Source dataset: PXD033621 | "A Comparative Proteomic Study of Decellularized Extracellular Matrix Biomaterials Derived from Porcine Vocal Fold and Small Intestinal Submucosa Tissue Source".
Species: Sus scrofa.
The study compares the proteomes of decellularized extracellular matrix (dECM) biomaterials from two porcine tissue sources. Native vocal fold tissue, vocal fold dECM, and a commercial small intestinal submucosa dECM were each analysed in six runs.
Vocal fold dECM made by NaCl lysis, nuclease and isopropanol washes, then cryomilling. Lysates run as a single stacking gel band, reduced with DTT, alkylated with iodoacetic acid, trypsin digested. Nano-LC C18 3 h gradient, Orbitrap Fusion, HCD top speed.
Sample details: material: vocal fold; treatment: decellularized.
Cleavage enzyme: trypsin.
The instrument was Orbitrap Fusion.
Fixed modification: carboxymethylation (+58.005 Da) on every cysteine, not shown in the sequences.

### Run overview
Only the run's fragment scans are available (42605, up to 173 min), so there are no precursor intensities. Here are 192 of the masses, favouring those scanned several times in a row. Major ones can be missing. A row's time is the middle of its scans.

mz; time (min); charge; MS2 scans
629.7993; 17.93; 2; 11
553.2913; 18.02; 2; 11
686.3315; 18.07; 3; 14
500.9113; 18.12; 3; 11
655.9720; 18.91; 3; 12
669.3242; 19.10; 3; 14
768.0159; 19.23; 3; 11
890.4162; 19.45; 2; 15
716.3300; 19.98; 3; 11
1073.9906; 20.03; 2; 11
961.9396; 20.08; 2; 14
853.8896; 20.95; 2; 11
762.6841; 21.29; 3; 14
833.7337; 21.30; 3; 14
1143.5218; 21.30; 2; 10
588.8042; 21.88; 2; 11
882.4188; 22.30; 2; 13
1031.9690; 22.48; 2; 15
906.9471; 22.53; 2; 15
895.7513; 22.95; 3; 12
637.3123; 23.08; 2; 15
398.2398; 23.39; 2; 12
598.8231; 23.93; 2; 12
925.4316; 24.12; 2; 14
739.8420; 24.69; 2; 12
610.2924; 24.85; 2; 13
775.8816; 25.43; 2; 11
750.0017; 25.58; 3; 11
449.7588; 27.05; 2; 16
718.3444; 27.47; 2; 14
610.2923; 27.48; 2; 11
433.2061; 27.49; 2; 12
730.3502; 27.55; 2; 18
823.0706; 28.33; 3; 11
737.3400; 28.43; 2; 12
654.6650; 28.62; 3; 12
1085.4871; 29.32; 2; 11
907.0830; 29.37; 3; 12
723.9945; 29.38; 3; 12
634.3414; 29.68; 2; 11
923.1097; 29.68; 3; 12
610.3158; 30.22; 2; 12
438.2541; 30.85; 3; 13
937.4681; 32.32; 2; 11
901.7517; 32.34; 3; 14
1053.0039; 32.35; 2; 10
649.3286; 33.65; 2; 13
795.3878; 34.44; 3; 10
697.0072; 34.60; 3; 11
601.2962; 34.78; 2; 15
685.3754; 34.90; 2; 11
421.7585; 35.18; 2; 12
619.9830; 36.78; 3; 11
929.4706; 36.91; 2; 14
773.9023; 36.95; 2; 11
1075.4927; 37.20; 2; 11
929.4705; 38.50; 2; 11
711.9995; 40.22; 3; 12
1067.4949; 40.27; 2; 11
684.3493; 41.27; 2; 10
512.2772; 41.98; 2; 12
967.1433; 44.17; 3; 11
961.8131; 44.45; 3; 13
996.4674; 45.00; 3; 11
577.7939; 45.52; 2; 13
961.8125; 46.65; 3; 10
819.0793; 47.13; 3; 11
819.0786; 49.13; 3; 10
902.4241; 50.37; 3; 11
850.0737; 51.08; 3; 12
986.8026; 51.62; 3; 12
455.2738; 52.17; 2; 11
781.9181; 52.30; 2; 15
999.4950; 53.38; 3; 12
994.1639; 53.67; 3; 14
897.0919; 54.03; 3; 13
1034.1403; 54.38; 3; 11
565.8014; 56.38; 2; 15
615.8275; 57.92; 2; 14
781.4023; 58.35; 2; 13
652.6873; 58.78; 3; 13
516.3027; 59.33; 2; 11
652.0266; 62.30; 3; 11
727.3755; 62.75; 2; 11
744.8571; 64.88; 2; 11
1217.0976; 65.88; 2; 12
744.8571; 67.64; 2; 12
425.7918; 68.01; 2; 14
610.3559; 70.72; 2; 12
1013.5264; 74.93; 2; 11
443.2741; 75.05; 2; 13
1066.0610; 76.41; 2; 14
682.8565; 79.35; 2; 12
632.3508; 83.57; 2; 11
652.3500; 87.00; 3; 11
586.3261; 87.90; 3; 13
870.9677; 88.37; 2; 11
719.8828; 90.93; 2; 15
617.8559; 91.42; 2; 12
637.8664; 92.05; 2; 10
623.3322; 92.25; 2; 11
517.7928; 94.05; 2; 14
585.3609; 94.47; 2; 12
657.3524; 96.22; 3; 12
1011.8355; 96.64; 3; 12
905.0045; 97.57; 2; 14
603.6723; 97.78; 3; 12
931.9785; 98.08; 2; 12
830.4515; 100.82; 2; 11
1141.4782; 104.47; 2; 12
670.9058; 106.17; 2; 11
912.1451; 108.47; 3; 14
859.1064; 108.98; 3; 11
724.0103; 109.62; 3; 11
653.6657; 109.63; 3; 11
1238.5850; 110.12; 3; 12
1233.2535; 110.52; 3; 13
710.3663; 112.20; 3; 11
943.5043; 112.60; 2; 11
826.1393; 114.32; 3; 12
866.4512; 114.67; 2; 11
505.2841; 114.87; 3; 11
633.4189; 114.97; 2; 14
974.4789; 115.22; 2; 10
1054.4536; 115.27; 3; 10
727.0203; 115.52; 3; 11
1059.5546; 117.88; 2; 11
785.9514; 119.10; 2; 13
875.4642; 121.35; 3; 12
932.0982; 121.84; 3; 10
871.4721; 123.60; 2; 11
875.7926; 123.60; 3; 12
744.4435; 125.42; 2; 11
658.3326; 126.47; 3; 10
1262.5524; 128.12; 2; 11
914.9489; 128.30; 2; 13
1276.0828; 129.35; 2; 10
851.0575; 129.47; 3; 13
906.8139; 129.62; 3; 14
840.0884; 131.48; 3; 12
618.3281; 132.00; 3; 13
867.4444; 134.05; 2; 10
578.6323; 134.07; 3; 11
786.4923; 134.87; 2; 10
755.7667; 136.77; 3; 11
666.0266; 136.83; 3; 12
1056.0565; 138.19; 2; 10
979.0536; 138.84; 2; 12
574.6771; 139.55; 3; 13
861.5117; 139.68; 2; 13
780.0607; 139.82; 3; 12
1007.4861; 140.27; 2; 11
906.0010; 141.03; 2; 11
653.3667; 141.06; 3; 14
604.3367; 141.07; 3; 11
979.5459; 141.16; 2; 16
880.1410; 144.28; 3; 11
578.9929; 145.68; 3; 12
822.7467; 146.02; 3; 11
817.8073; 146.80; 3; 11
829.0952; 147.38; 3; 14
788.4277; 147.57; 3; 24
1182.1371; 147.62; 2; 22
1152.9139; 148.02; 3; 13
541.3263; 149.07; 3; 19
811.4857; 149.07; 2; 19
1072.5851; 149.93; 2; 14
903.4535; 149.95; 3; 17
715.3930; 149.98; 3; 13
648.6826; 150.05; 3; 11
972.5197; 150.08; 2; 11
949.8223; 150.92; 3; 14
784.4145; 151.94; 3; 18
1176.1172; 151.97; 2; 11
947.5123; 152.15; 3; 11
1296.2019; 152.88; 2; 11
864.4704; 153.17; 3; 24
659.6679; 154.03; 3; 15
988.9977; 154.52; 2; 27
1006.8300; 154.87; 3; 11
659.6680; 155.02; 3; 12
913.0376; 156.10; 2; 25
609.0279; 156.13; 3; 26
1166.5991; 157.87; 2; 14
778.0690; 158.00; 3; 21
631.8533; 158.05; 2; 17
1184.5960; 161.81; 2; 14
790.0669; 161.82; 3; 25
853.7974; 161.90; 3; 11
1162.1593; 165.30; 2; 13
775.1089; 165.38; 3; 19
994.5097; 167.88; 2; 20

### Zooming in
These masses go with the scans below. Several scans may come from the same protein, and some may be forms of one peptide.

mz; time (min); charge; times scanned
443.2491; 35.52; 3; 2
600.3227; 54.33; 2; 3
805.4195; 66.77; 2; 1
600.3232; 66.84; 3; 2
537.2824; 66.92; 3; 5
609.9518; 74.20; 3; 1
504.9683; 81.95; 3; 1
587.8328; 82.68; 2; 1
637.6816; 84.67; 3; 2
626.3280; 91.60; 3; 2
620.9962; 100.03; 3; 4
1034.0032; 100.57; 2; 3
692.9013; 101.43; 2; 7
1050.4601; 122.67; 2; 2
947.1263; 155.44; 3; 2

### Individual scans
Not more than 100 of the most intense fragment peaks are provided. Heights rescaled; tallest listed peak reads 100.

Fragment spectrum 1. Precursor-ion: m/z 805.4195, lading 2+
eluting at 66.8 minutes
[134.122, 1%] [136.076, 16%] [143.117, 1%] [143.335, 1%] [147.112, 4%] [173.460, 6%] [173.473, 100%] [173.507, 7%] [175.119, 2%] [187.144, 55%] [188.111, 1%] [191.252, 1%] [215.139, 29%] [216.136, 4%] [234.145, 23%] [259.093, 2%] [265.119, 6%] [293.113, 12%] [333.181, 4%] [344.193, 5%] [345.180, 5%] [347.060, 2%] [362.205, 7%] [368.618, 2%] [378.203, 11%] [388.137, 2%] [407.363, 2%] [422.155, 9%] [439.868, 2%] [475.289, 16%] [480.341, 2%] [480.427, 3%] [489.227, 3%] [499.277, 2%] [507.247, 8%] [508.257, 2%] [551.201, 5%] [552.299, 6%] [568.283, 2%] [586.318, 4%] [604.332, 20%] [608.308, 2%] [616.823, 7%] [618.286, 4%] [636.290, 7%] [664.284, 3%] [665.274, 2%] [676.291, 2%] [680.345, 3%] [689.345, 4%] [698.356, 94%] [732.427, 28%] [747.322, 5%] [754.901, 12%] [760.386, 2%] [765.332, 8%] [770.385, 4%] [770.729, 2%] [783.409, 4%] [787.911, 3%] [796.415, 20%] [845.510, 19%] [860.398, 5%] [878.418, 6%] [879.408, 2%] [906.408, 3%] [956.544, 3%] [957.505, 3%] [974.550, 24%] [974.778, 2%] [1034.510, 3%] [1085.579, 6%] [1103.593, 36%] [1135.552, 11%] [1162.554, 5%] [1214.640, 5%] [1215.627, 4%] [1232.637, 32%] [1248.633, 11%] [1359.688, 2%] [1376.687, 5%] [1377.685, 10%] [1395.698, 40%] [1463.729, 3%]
Peak labels:
147.11 → y1
234.15 → y2
362.21 → y3
475.29 → y4
604.33 → y5
732.43 → y6
845.51 → y7
974.55 → y8
1103.59 → y9
552.30 → y9++
1232.64 → y10
616.82 → y10++
1395.70 → y11
698.36 → y11++
754.90 → y12++
215.14 → b2
378.20 → b3
507.25 → b4
636.29 → b5
765.33 → b6
878.42 → b7
1135.55 → b9
568.28 → b9++
1248.63 → b10
1376.69 → b11
1463.73 → b12
216.14 → y2-H2O
344.19 → y3-H2O
345.18 → y3-NH3
586.32 → y5-H2O
956.54 → y8-H2O
1085.58 → y9-H2O
1214.64 → y10-H2O
1215.63 → y10-NH3
608.31 → y10-NH3++
1377.69 → y11-H2O
689.35 → y11-H2O++
489.23 → b4-H2O
618.29 → b5-H2O
747.32 → b6-H2O
860.40 → b7-H2O
1359.69 → b11-NH3
680.35 → b11-NH3++
187.14 → a2
796.42 → prec-H2O++
259.09 → internal EE
265.12 → internal YE-CO
293.11 → internal YE
388.14 → internal EEE
422.16 → internal YEE
551.20 → internal YEEE
136.08 → immonium Y
Likeliest peptide: TLYEEELKELQSK
Posterior probability: 99%
Alternative assignments: none in contention
From: Keratin, type II cytoskeletal 7 (A0A4X1WC36) (or a close relative)

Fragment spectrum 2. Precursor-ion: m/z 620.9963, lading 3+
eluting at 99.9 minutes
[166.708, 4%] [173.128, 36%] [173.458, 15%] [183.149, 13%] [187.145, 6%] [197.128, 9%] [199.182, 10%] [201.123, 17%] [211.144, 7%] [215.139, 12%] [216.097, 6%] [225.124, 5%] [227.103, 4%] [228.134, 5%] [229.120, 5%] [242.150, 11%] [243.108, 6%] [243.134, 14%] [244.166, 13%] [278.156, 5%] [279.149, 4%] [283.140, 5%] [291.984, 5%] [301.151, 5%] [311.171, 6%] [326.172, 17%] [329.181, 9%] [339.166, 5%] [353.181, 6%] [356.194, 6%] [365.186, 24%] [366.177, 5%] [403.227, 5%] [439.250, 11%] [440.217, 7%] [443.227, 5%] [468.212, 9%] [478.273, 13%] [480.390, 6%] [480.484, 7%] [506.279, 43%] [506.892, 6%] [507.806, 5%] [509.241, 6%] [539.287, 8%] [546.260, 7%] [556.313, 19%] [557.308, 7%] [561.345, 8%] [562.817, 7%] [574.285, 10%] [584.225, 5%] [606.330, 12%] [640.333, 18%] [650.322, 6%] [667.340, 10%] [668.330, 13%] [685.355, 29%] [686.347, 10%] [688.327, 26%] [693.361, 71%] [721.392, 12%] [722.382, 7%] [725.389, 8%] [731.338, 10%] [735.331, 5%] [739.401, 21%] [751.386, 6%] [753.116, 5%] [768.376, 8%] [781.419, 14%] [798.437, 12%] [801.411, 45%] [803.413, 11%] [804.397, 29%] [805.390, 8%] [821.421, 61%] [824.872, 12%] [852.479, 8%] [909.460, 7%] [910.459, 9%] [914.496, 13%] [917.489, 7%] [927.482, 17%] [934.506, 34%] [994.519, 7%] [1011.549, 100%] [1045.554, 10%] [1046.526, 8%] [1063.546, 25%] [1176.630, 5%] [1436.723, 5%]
Peak labels:
278.16 → y2
365.19 → y3
478.27 → y4
606.33 → y5
693.36 → y6
821.42 → y7
934.51 → y8
1063.55 → y9
1176.63 → y10
201.12 → b2
329.18 → b3
443.23 → b4
556.31 → b5
685.36 → b6
798.44 → b7
927.48 → b8
803.41 → y7-H2O
804.40 → y7-NH3
917.49 → y8-NH3
1046.53 → y9-NH3
311.17 → b3-H2O
539.29 → b5-NH3
667.34 → b6-H2O
668.33 → b6-NH3
781.42 → b7-NH3
909.46 → b8-H2O
910.46 → b8-NH3
173.13 → a2
215.14 → internal LE-CO
216.10 → internal QS
225.12 → internal LE-H2O
228.13 → internal VQ
242.15 → internal LQ
243.11 → internal QN
243.13 → internal LE
356.19 → internal QNL
Likeliest peptide: TVQNLEIELQSQLSMK
Posterior probability: 99%
Alternative assignments: none in contention
From: Keratin, type I cytoskeletal 14 (LOC100737113, A0A4X1UA66) (or a close relative)

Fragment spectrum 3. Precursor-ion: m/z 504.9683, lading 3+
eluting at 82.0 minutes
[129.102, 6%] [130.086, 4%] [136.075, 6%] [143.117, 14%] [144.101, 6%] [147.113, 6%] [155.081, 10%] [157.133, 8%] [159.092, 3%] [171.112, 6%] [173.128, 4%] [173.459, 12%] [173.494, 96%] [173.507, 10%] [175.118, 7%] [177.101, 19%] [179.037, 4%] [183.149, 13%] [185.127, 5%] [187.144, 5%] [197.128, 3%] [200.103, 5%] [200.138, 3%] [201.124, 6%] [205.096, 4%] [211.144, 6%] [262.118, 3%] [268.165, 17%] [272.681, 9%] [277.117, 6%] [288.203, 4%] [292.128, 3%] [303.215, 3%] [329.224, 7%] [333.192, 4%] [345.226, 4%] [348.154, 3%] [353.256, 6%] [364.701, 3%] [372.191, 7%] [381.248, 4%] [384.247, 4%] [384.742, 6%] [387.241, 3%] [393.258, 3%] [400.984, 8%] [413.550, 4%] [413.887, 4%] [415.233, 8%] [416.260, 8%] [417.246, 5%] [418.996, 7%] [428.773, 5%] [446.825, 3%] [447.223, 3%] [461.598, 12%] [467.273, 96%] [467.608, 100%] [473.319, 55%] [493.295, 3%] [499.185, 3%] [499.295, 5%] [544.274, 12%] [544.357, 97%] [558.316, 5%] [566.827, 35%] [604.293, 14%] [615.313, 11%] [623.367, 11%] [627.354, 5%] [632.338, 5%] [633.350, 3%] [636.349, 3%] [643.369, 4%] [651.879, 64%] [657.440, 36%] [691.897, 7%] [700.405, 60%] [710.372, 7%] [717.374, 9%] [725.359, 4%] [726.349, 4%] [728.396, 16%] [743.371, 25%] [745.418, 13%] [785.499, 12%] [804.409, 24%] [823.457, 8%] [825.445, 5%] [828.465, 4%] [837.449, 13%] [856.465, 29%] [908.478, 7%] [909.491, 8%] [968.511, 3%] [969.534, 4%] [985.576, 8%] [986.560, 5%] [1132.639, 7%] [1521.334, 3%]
Peak labels:
147.11 → y1
303.22 → y2
473.32 → y4
544.36 → y5
272.68 → y5++
657.44 → y6
329.22 → y6++
785.50 → y7
428.77 → y8++
985.58 → y9
493.30 → y9++
1132.64 → y10
566.83 → y10++
623.37 → y11++
651.88 → y12++
700.41 → y13++
467.27 → y13+++
211.14 → b2
268.17 → b3
381.25 → b4
728.40 → b7
969.53 → b9
129.10 → y1-H2O
130.09 → y1-NH3
200.14 → y3-NH3++
384.74 → y7-NH3++
558.32 → y10-NH3++
643.37 → y12-NH3++
691.90 → y13-NH3++
183.15 → a2
353.26 → a4
499.30 → prec-NH3+++
143.12 → internal GI-CO
155.08 → internal PG
157.13 → internal IA-CO
171.11 → internal GI
185.13 → internal IA
200.10 → internal AQ
277.12 → internal FE
348.15 → internal FEA
415.23 → internal PGIF
447.22 → internal GIFE
544.27 → internal PGIFE
615.31 → internal PGIFEA
467.61 → y13+++ iso1
Likeliest peptide: LPGIFEAQIAGLRK
Posterior probability: 99%
Alternative assignments: none in contention
From: Keratin, type II cytoskeletal 7 (A0A4X1WC36) (or a close relative)

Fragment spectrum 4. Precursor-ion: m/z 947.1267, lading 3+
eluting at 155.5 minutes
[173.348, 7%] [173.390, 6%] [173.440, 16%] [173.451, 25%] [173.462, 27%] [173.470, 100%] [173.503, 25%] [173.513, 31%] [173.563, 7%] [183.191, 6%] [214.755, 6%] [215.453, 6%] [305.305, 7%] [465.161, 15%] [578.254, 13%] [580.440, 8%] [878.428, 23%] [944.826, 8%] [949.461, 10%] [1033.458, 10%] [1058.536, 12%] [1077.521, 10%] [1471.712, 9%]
Peak labels:
878.43 → y8
949.46 → y9
1077.52 → y10
465.16 → b4
578.25 → b5
Likeliest peptide: DYDALFPVADDVSLLQQASSALDETR
Posterior probability: 60%
Alternative assignments: none in contention
From: CUE domain-containing protein (A0A4X1V8I2), if the peptide is right

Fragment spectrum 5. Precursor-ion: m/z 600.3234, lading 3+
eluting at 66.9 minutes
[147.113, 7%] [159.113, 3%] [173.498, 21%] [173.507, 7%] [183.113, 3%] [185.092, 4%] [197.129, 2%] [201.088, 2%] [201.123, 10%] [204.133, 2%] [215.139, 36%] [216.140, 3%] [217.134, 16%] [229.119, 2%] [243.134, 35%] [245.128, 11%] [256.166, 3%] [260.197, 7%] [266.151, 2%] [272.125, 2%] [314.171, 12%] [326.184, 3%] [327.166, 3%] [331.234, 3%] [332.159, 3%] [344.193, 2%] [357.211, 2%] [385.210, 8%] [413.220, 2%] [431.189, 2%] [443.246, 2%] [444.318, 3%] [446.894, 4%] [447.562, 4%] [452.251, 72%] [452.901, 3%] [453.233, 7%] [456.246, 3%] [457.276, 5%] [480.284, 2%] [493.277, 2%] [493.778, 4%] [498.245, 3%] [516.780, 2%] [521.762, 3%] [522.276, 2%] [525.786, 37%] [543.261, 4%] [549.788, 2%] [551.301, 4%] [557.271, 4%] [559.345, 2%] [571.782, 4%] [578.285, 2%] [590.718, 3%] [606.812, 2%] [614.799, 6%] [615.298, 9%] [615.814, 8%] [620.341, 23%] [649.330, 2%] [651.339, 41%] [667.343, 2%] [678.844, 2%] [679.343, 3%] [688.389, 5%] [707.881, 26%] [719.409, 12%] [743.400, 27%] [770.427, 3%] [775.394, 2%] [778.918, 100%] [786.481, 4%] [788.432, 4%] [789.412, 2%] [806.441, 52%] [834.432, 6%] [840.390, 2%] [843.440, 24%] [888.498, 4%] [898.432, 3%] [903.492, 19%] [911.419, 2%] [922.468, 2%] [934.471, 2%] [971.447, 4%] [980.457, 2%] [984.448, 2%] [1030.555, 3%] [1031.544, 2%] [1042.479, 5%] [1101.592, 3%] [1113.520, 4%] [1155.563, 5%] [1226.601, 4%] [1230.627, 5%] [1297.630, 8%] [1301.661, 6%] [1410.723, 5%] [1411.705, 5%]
Peak labels:
147.11 → y1
260.20 → y2
331.23 → y3
444.32 → y4
786.48 → y7
1030.56 → y9
1101.59 → y10
551.30 → y10++
1230.63 → y11
615.81 → y11++
1301.66 → y12
651.34 → y12++
707.88 → y13++
743.40 → y14++
778.92 → y15++
843.44 → y16++
243.13 → b2
314.17 → b3
385.21 → b4
1226.60 → b12
606.81 → y11-H2O++
834.43 → y16-H2O++
480.28 → b5-H2O
215.14 → a2
357.21 → a4
201.09 → internal EA
256.17 → internal AAI
272.13 → internal EAA
Likeliest peptide: LEAAIAEAEDRGELALK
Posterior probability: 99%
Alternative assignments: none in contention
From: Keratin, type II cytoskeletal 7 (A0A4X1WC36) (or a close relative)

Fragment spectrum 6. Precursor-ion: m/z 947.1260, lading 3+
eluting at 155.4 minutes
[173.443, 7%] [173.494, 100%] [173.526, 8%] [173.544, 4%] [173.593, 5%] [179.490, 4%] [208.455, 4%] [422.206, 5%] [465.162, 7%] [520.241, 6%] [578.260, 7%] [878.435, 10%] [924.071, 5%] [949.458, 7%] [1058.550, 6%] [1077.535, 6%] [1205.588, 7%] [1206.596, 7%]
Peak labels:
520.24 → y4
878.44 → y8
949.46 → y9
1077.54 → y10
1205.59 → y11
465.16 → b4
578.26 → b5
1206.60 → y11 iso1
Likeliest peptide: DYDALFPVADDVSLLQQASSALDETR
Posterior probability: 60%
Alternative assignments: none in contention
From: CUE domain-containing protein (A0A4X1V8I2), if the peptide is right

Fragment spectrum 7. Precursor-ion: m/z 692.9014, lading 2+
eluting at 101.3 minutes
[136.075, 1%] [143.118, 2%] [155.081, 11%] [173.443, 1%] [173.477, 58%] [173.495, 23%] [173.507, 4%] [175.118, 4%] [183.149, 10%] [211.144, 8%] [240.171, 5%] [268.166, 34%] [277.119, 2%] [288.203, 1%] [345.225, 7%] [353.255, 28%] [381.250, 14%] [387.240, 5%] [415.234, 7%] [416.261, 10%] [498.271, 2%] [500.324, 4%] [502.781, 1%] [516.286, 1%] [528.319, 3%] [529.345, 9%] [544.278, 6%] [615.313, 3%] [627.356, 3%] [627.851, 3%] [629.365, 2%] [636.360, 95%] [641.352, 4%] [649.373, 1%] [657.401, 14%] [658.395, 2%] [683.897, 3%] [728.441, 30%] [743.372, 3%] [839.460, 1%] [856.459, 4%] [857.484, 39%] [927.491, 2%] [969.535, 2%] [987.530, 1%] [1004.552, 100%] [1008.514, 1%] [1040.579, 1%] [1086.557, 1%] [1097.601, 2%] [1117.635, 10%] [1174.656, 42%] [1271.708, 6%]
Compared with scan 3, the neutral mass is about 128.09 Da lighter. Shared peaks include scan 3's b2, b3, b4 and b9. Moved by the same mass: scan 3's y2 to 175.12 (y1 here), y4 to 345.23 (y3 here), y5 to 416.26 (y4 here), y6 to 529.35 (y5 here), y7 to 657.40 (y6 here).
Peak labels:
175.12 → y1
288.20 → y2
345.23 → y3
416.26 → y4
529.35 → y5
657.40 → y6
728.44 → y7
857.48 → y8
1004.55 → y9
502.78 → y9++
1117.64 → y10
1174.66 → y11
1271.71 → y12
636.36 → y12++
211.14 → b2
268.17 → b3
381.25 → b4
528.32 → b5
856.46 → b8
969.54 → b9
1040.58 → b10
1097.60 → b11
987.53 → y9-NH3
627.36 → y12-H2O++
627.85 → y12-NH3++
183.15 → a2
240.17 → a3
353.26 → a4
500.32 → a5
683.90 → prec-H2O++
155.08 → internal PG
277.12 → internal FE
415.23 → internal PGIF
544.28 → internal PGIFE
615.31 → internal PGIFEA
Likeliest peptide: LPGIFEAQIAGLR
Posterior probability: 99%
Alternative assignments: none in contention
From: Keratin, type II cytoskeletal 7 (A0A4X1WC36) (or a close relative)

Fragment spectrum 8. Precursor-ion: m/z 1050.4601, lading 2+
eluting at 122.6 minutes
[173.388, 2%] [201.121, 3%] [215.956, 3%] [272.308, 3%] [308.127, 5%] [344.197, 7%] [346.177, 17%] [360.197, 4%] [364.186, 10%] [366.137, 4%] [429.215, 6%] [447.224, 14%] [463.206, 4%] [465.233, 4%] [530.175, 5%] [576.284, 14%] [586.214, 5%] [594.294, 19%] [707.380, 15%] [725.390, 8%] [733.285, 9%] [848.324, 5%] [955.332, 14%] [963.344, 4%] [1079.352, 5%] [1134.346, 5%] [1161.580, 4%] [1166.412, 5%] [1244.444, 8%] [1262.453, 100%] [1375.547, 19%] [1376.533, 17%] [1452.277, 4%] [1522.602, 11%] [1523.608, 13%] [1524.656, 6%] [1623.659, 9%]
Peak labels:
308.13 → y2
586.21 → y4
733.29 → y5
848.32 → y6
963.34 → y7
1262.45 → y10
1375.55 → y11
1522.60 → y12
1623.66 → y13
201.12 → b2
364.19 → b3
725.39 → b6
1244.44 → y10-H2O
346.18 → b3-H2O
707.38 → b6-H2O
465.23 → internal SYLT
530.18 → internal PSDDD
1523.61 → y12 iso1
Likeliest peptide: ISYLTFLPSDDDFYDCK
Posterior probability: 99%
Alternative assignments: none in contention
From: SLA class II histocompatibility antigen, DQ haplotype D alpha chain (P15981)

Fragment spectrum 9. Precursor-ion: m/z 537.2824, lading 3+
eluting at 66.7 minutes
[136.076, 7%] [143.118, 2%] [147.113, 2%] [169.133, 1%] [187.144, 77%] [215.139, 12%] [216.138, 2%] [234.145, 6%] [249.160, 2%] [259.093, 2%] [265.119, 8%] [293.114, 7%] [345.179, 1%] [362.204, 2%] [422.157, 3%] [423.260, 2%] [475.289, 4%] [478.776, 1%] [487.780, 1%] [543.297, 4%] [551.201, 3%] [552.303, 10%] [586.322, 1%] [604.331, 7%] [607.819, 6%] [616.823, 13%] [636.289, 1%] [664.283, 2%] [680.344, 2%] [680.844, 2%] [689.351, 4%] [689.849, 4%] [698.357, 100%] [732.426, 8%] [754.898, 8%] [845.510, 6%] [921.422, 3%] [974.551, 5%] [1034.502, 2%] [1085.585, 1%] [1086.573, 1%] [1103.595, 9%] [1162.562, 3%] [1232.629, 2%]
The same neutral mass as scan 1, at another charge and at about the same time. Shared peaks include that scan's y7, y8, y9, y9++, y10, y10++, y11++ and y12++.
Peak labels:
147.11 → y1
234.15 → y2
362.20 → y3
475.29 → y4
604.33 → y5
732.43 → y6
845.51 → y7
423.26 → y7++
974.55 → y8
487.78 → y8++
1103.60 → y9
552.30 → y9++
1232.63 → y10
616.82 → y10++
698.36 → y11++
754.90 → y12++
215.14 → b2
636.29 → b5
216.14 → y2-H2O
345.18 → y3-NH3
586.32 → y5-H2O
478.78 → y8-H2O++
1085.59 → y9-H2O
1086.57 → y9-NH3
543.30 → y9-H2O++
607.82 → y10-H2O++
689.35 → y11-H2O++
689.85 → y11-NH3++
680.34 → b11-NH3++
187.14 → a2
259.09 → internal EE
265.12 → internal YE-CO
293.11 → internal YE
422.16 → internal YEE
551.20 → internal YEEE
136.08 → immonium Y
680.84 → b11-NH3++ iso1
Likeliest peptide: TLYEEELKELQSK
Posterior probability: 99%
Alternative assignments: none in contention
From: Keratin, type II cytoskeletal 7 (A0A4X1WC36) (or a close relative)

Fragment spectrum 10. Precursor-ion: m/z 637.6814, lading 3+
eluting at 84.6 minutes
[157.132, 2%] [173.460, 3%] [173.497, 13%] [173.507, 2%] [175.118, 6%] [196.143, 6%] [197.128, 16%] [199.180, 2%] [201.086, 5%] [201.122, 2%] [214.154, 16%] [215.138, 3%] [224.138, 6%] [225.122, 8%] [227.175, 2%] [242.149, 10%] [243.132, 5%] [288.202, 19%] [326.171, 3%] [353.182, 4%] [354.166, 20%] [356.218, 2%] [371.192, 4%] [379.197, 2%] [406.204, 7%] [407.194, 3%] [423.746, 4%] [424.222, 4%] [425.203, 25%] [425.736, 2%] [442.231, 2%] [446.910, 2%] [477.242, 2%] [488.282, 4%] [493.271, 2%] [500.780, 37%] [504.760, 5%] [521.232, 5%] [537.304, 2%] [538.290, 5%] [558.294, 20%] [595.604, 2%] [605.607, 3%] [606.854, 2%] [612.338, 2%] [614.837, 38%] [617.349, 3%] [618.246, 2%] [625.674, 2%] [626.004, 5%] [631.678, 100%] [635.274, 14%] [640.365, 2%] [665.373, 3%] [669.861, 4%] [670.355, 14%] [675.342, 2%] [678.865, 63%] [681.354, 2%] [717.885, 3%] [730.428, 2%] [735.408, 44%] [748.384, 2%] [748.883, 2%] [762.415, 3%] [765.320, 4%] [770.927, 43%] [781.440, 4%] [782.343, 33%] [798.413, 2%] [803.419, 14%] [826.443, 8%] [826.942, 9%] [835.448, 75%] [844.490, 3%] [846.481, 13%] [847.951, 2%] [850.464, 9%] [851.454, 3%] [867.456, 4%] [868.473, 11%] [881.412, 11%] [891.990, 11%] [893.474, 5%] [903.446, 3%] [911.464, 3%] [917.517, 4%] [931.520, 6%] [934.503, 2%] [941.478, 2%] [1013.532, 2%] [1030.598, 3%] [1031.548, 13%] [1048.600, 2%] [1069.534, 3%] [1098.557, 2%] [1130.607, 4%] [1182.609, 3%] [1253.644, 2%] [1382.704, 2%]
Peak labels:
175.12 → y1
288.20 → y2
488.28 → y4
500.78 → y9++
558.29 → y10++
614.84 → y11++
678.87 → y12++
735.41 → y13++
770.93 → y14++
835.45 → y15++
891.99 → y16++
242.15 → b2
371.19 → b3
442.23 → b4
1098.56 → y10-NH3
669.86 → y12-H2O++
670.36 → y12-NH3++
762.42 → y14-NH3++
826.44 → y15-H2O++
826.94 → y15-NH3++
224.14 → b2-H2O
225.12 → b2-NH3
353.18 → b3-H2O
354.17 → b3-NH3
424.22 → b4-H2O
425.20 → b4-NH3
537.30 → b5-H2O
538.29 → b5-NH3
893.47 → b8-H2O
803.42 → b15-H2O++
214.15 → a2
631.68 → prec-H2O+++
201.09 → internal EA
215.14 → internal LE-CO
243.13 → internal LE
Likeliest peptide: QLEALQLDGGRLEAELR
Posterior probability: 99%
Alternative assignments: none in contention
From: Keratin, type II cytoskeletal 7 (A0A4X1WC36) (or a close relative)

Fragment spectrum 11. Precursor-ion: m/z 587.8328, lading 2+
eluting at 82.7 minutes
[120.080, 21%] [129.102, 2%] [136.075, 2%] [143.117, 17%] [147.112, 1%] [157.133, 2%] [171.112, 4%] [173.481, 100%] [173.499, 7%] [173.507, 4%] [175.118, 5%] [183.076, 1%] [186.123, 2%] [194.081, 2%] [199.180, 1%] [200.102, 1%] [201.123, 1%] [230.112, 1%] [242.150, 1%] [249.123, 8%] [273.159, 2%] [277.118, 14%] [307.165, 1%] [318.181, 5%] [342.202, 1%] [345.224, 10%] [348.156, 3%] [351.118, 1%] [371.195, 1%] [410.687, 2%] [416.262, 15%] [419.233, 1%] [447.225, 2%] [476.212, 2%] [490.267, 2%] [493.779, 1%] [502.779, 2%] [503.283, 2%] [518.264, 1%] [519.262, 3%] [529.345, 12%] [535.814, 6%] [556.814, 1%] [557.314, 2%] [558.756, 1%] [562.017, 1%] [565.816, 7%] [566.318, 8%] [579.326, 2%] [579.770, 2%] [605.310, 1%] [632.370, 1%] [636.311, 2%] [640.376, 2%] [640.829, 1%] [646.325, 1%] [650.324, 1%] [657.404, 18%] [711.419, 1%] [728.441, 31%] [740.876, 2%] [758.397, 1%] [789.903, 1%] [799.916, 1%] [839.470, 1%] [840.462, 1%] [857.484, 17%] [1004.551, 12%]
Relative to scan 7, this peptide measures about 210.14 Da lighter. The peaks in common include that scan's y3, y4, y5, y6, y7, y8, y9 and y9++. Moved by the same mass: scan 7's b4 to 171.11 (b2 here), b5 to 318.18 (b3 here), b8 to 646.33 (b6 here).
Peak labels:
175.12 → y1
345.22 → y3
416.26 → y4
529.35 → y5
657.40 → y6
728.44 → y7
857.48 → y8
1004.55 → y9
502.78 → y9++
171.11 → b2
318.18 → b3
447.23 → b4
518.26 → b5
646.33 → b6
640.38 → y6-NH3
711.42 → y7-NH3
839.47 → y8-H2O
840.46 → y8-NH3
493.78 → y9-H2O++
143.12 → a2
490.27 → a5
200.10 → internal AQ
242.15 → internal QI
249.12 → internal FE-CO
277.12 → internal FE
348.16 → internal FEA
476.21 → internal FEAQ
120.08 → immonium F
503.28 → y9++ iso1
Likeliest peptide: GIFEAQIAGLR
Posterior probability: 99%
Alternative assignments: none in contention
From: Keratin, type II cytoskeletal 7 (A0A4X1WC36) (or a close relative)

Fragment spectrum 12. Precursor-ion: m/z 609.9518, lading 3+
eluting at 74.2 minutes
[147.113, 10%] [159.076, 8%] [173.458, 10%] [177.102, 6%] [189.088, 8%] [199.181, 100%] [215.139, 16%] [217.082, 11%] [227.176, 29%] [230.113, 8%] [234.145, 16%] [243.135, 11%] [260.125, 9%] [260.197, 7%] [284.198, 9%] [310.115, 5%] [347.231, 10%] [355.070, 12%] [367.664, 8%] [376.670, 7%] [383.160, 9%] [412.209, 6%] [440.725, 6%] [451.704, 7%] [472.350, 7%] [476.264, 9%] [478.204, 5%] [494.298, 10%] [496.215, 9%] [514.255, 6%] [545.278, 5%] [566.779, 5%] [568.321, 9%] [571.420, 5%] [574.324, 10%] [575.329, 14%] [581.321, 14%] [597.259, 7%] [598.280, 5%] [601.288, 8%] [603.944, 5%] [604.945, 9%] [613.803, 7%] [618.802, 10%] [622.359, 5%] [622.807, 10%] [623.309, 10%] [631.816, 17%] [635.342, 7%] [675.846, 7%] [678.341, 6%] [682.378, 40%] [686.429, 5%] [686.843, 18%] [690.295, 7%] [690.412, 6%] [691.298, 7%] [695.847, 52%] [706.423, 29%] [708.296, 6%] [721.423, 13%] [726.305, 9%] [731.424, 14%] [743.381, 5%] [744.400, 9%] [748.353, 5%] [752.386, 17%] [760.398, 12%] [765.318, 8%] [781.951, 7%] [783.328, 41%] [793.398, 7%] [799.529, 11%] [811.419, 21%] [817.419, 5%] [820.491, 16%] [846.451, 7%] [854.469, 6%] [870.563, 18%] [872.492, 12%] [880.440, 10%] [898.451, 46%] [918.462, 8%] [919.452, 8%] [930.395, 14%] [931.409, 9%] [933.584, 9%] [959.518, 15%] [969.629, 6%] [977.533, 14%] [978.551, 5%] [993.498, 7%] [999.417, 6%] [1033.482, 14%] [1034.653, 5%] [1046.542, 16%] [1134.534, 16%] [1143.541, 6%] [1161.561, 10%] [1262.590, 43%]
Peak labels:
147.11 → y1
234.15 → y2
347.23 → y3
494.30 → y4
682.38 → y6
811.42 → y7
898.45 → y8
310.12 → b3
496.22 → b5
597.26 → b6
726.31 → b7
783.33 → b8
930.40 → b9
880.44 → y8-H2O
440.73 → y8-H2O++
514.26 → y9-H2O++
478.20 → b5-H2O
708.30 → b7-H2O
765.32 → b8-H2O
383.16 → b8-H2O++
999.42 → b10-H2O
603.94 → prec-H2O+++
Likeliest peptide: N[+0.9840]GHSVTEGFSETSFLSK
Posterior probability: 98%
Alternative assignments: none in contention
From: SLA class II histocompatibility antigen, DQ haplotype D alpha chain (P15981)

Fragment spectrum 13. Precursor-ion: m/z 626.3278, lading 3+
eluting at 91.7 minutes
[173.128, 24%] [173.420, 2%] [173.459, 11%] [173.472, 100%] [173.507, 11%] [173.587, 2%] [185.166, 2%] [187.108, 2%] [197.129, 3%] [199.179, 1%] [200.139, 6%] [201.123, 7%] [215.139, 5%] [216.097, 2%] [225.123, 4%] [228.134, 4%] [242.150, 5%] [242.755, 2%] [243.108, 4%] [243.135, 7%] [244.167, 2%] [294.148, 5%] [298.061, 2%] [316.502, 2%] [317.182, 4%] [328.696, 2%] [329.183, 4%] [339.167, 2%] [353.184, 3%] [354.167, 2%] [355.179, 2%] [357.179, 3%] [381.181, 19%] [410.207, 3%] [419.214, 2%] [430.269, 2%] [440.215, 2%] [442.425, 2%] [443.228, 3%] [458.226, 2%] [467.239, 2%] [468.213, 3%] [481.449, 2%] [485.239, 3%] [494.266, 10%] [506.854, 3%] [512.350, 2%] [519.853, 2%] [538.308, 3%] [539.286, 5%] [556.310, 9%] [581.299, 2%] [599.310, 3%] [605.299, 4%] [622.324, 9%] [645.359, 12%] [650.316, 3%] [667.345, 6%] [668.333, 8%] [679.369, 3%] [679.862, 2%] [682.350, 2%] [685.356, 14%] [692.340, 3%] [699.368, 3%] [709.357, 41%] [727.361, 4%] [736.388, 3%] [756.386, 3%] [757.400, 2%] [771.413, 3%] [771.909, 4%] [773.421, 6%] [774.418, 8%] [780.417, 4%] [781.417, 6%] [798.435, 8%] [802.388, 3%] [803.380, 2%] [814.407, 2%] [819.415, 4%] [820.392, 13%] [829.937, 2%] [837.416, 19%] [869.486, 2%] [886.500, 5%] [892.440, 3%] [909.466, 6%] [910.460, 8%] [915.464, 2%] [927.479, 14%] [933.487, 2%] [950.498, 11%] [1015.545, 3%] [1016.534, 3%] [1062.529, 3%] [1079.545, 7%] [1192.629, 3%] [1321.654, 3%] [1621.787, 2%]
Compared with scan 2, the neutral mass is about 15.99 Da heavier. Shared peaks include that scan's b2, b3, b4, b5, b6, b7 and b8. Moved by the same mass: scan 2's y2 to 294.15, y3 to 381.18, y4 to 494.27, y5 to 622.32, y6 to 709.36.
Peak labels:
294.15 → y2
381.18 → y3
494.27 → y4
622.32 → y5
709.36 → y6
355.18 → y6++
837.42 → y7
419.21 → y7++
950.50 → y8
1079.55 → y9
1192.63 → y10
1321.65 → y11
201.12 → b2
329.18 → b3
443.23 → b4
556.31 → b5
685.36 → b6
798.44 → b7
927.48 → b8
317.18 → y3-CH4SO
430.27 → y4-CH4SO
605.30 → y5-NH3
645.36 → y6-CH4SO
773.42 → y7-CH4SO
819.42 → y7-H2O
820.39 → y7-NH3
410.21 → y7-H2O++
886.50 → y8-CH4SO
467.24 → y8-NH3++
1015.55 → y9-CH4SO
829.94 → y14-H2O++
539.29 → b5-NH3
667.35 → b6-H2O
668.33 → b6-NH3
780.42 → b7-H2O
781.42 → b7-NH3
909.47 → b8-H2O
910.46 → b8-NH3
173.13 → a2
200.14 → internal VQ-CO
215.14 → internal LE-CO
216.10 → internal QS
225.12 → internal LE-H2O
228.13 → internal VQ
242.15 → internal LQ
243.11 → internal QN
243.14 → internal LE
339.17 → internal NLE-H2O
357.18 → internal NLE
458.23 → internal ELQS
485.24 → internal QNLE
Likeliest peptide: TVQNLEIELQSQLSM[+15.9949]K
Posterior probability: 99%
Alternative assignments: none in contention
From: Keratin, type I cytoskeletal 14 (LOC100737113, A0A4X1UA66) (or a close relative)

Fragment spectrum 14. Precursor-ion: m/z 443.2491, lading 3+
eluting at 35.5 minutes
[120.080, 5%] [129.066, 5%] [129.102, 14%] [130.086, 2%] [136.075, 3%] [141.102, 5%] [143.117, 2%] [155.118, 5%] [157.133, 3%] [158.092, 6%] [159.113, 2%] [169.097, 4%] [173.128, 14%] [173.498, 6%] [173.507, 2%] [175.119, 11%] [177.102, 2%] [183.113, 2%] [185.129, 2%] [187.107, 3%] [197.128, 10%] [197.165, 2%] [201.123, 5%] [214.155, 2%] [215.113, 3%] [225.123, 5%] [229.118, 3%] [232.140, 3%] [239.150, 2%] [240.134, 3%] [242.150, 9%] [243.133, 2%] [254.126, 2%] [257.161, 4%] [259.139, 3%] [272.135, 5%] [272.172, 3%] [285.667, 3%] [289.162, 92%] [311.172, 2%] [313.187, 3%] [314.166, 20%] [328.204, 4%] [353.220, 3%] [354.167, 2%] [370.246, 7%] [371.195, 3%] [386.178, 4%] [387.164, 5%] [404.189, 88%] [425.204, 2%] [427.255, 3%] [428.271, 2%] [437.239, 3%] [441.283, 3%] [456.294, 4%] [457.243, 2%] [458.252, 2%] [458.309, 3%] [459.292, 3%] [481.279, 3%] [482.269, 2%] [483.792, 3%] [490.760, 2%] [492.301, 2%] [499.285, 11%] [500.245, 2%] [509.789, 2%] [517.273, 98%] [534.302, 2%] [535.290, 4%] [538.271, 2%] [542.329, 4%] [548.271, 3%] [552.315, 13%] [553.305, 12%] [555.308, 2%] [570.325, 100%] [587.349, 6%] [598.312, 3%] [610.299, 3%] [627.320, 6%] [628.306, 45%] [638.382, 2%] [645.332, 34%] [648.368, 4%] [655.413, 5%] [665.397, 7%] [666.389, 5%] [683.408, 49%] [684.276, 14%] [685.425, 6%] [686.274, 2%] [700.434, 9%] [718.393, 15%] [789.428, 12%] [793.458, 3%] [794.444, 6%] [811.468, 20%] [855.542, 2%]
Peak labels:
175.12 → y1
232.14 → y2
289.16 → y3
404.19 → y4
517.27 → y5
259.14 → y5++
645.33 → y6
257.16 → b2
370.25 → b3
499.29 → b4
570.33 → b5
285.67 → b5++
683.41 → b6
811.47 → b7
158.09 → y1-NH3
215.11 → y2-NH3
272.14 → y3-NH3
386.18 → y4-H2O
387.16 → y4-NH3
500.25 → y5-NH3
627.32 → y6-H2O
628.31 → y6-NH3
314.17 → y6-H2O++
371.20 → y7-NH3++
239.15 → b2-H2O
240.13 → b2-NH3
120.08 → b2-H2O++
353.22 → b3-NH3
481.28 → b4-H2O
552.32 → b5-H2O
665.40 → b6-H2O
793.46 → b7-H2O
794.44 → b7-NH3
542.33 → a5
655.41 → a6
157.13 → internal AL-CO
185.13 → internal AL
201.12 → internal LD-CO
214.16 → internal QL-CO
225.12 → internal LE-H2O
229.12 → internal LD
242.15 → internal QL
243.13 → internal LE
313.19 → internal ALQ
427.26 → internal LEAL
Likeliest peptide: KQLEALQLDGGR
Posterior probability: 99%
Alternative assignments: none in contention
From: Keratin, type II cytoskeletal 7 (A0A4X1WC36) (or a close relative)

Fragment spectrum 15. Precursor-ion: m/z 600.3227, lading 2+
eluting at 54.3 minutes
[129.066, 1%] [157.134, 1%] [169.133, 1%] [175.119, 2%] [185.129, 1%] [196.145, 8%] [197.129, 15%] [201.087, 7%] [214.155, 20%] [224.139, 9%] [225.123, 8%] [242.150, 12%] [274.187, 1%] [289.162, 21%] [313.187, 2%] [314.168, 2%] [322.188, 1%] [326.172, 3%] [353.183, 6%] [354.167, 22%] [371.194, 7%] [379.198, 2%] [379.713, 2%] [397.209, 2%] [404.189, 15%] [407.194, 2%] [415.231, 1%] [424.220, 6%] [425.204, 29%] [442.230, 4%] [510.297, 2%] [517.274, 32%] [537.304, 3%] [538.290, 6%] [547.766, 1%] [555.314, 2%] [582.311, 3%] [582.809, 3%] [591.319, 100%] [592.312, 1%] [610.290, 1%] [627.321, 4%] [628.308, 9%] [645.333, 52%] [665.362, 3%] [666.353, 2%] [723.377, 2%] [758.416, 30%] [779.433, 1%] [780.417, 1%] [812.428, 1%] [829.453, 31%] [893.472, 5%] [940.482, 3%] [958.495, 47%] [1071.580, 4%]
Compared with scan 14, this peptide measures about 128.09 Da lighter. Shared peaks include that scan's y1, y3, y4, y5 and y6. Moved by the same mass: that scan's b3 to 242.15 (b2 here), b4 to 371.19 (b3 here), b5 to 442.23 (b4 here), b6 to 555.31 (b5 here).
Peak labels:
175.12 → y1
289.16 → y3
404.19 → y4
517.27 → y5
645.33 → y6
758.42 → y7
379.71 → y7++
829.45 → y8
415.23 → y8++
958.50 → y9
1071.58 → y10
242.15 → b2
371.19 → b3
442.23 → b4
555.31 → b5
627.32 → y6-H2O
628.31 → y6-NH3
314.17 → y6-H2O++
812.43 → y8-NH3
940.48 → y9-H2O
224.14 → b2-H2O
225.12 → b2-NH3
353.18 → b3-H2O
354.17 → b3-NH3
424.22 → b4-H2O
425.20 → b4-NH3
537.30 → b5-H2O
538.29 → b5-NH3
665.36 → b6-H2O
666.35 → b6-NH3
779.43 → b7-NH3
893.47 → b8-H2O
214.16 → a2
591.32 → prec-H2O++
157.13 → internal AL-CO
185.13 → internal AL
201.09 → internal EA
313.19 → internal ALQ
Likeliest peptide: QLEALQLDGGR
Posterior probability: 99%
Alternative assignments: none in contention
From: Keratin, type II cytoskeletal 7 (A0A4X1WC36) (or a close relative)

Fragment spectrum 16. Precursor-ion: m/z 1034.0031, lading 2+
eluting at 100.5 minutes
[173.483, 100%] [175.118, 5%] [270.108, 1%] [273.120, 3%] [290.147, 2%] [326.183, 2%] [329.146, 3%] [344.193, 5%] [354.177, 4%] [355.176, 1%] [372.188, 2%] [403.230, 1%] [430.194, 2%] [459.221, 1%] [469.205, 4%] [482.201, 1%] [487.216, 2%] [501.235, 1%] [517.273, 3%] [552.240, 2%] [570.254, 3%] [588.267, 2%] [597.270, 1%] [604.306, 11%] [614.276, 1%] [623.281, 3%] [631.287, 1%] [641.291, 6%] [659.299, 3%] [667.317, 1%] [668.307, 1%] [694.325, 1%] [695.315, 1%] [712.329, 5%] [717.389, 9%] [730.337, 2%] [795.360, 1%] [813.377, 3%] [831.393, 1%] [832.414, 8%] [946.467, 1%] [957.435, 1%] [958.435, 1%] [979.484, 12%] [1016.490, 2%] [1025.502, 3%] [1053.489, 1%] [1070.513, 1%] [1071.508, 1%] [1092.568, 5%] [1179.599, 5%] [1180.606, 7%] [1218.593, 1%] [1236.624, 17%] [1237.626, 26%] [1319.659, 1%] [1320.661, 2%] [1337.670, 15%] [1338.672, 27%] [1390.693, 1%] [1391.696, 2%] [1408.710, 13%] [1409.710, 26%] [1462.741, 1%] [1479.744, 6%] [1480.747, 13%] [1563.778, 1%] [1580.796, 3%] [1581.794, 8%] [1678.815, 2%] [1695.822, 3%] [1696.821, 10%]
Peak labels:
175.12 → y1
290.15 → y2
403.23 → y3
517.27 → y4
604.31 → y5
717.39 → y6
832.41 → y7
979.48 → y8
1092.57 → y9
1179.60 → y10
1236.62 → y11
1337.67 → y12
1408.71 → y13
1479.74 → y14
1580.80 → y15
1695.82 → y16
273.12 → b4
372.19 → b5
487.22 → b6
588.27 → b7
659.30 → b8
730.34 → b9
1319.66 → y12-H2O
1390.69 → y13-H2O
1563.78 → y15-NH3
354.18 → b5-H2O
469.21 → b6-H2O
570.25 → b7-H2O
641.29 → b8-H2O
712.33 → b9-H2O
813.38 → b10-H2O
957.44 → b12-H2O
1070.51 → b13-H2O
344.19 → a5
459.22 → a6
329.15 → internal GGVD
430.19 → internal DISN
958.44 → b12-H2O iso1
1071.51 → b13-H2O iso1
1320.66 → y12-H2O iso1
1391.70 → y13-H2O iso1
Likeliest peptide: GTGGVDTAATGSIFDISNLDR
Posterior probability: 99%
Alternative assignments: none in contention
From: Creatine kinase U-type, mitochondrial (CKMT1, Q29577)

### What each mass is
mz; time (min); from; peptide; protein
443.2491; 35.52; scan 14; KQLEALQLDGGR; Keratin, type II cytoskeletal 7 (A0A4X1WC36) (or a close relative)
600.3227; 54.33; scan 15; QLEALQLDGGR; Keratin, type II cytoskeletal 7 (A0A4X1WC36) (or a close relative)
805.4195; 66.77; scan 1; TLYEEELKELQSK; Keratin, type II cytoskeletal 7 (A0A4X1WC36) (or a close relative)
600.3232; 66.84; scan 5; LEAAIAEAEDRGELALK; Keratin, type II cytoskeletal 7 (A0A4X1WC36) (or a close relative)
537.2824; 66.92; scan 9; TLYEEELKELQSK; Keratin, type II cytoskeletal 7 (A0A4X1WC36) (or a close relative)
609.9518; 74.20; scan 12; N[+0.9840]GHSVTEGFSETSFLSK; SLA class II histocompatibility antigen, DQ haplotype D alpha chain (P15981)
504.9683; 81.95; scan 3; LPGIFEAQIAGLRK; Keratin, type II cytoskeletal 7 (A0A4X1WC36) (or a close relative)
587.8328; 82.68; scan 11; GIFEAQIAGLR; Keratin, type II cytoskeletal 7 (A0A4X1WC36) (or a close relative)
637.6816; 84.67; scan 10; QLEALQLDGGRLEAELR; Keratin, type II cytoskeletal 7 (A0A4X1WC36) (or a close relative)
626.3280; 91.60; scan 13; TVQNLEIELQSQLSM[+15.9949]K; Keratin, type I cytoskeletal 14 (A0A4X1UA66) (or a close relative)
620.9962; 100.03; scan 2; TVQNLEIELQSQLSMK; Keratin, type I cytoskeletal 14 (A0A4X1UA66) (or a close relative)
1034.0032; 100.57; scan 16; GTGGVDTAATGSIFDISNLDR; CKMT1
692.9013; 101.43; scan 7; LPGIFEAQIAGLR; Keratin, type II cytoskeletal 7 (A0A4X1WC36) (or a close relative)
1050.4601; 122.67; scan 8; ISYLTFLPSDDDFYDCK; SLA class II histocompatibility antigen, DQ haplotype D alpha chain (P15981)
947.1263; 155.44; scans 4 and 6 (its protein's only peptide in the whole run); DYDALFPVADDVSLLQQASSALDETR (uncertain); CUE domain-containing protein (A0A4X1V8I2), if the peptide is right (rests on one peptide)

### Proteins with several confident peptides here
- Scans 1, 3, 5, 7, 9, 10, 11, 14 and 15: 8 peptides of Keratin, type II cytoskeletal 7 (A0A4X1WC36). These scans cover residues 140-170, 230-242 and 335-351 of its 468 residues.
- Scans 8 and 12: 2 peptides of SLA class II histocompatibility antigen, DQ haplotype D alpha chain (P15981). These scans cover residues 150-166 and 174-190 of its 255 residues.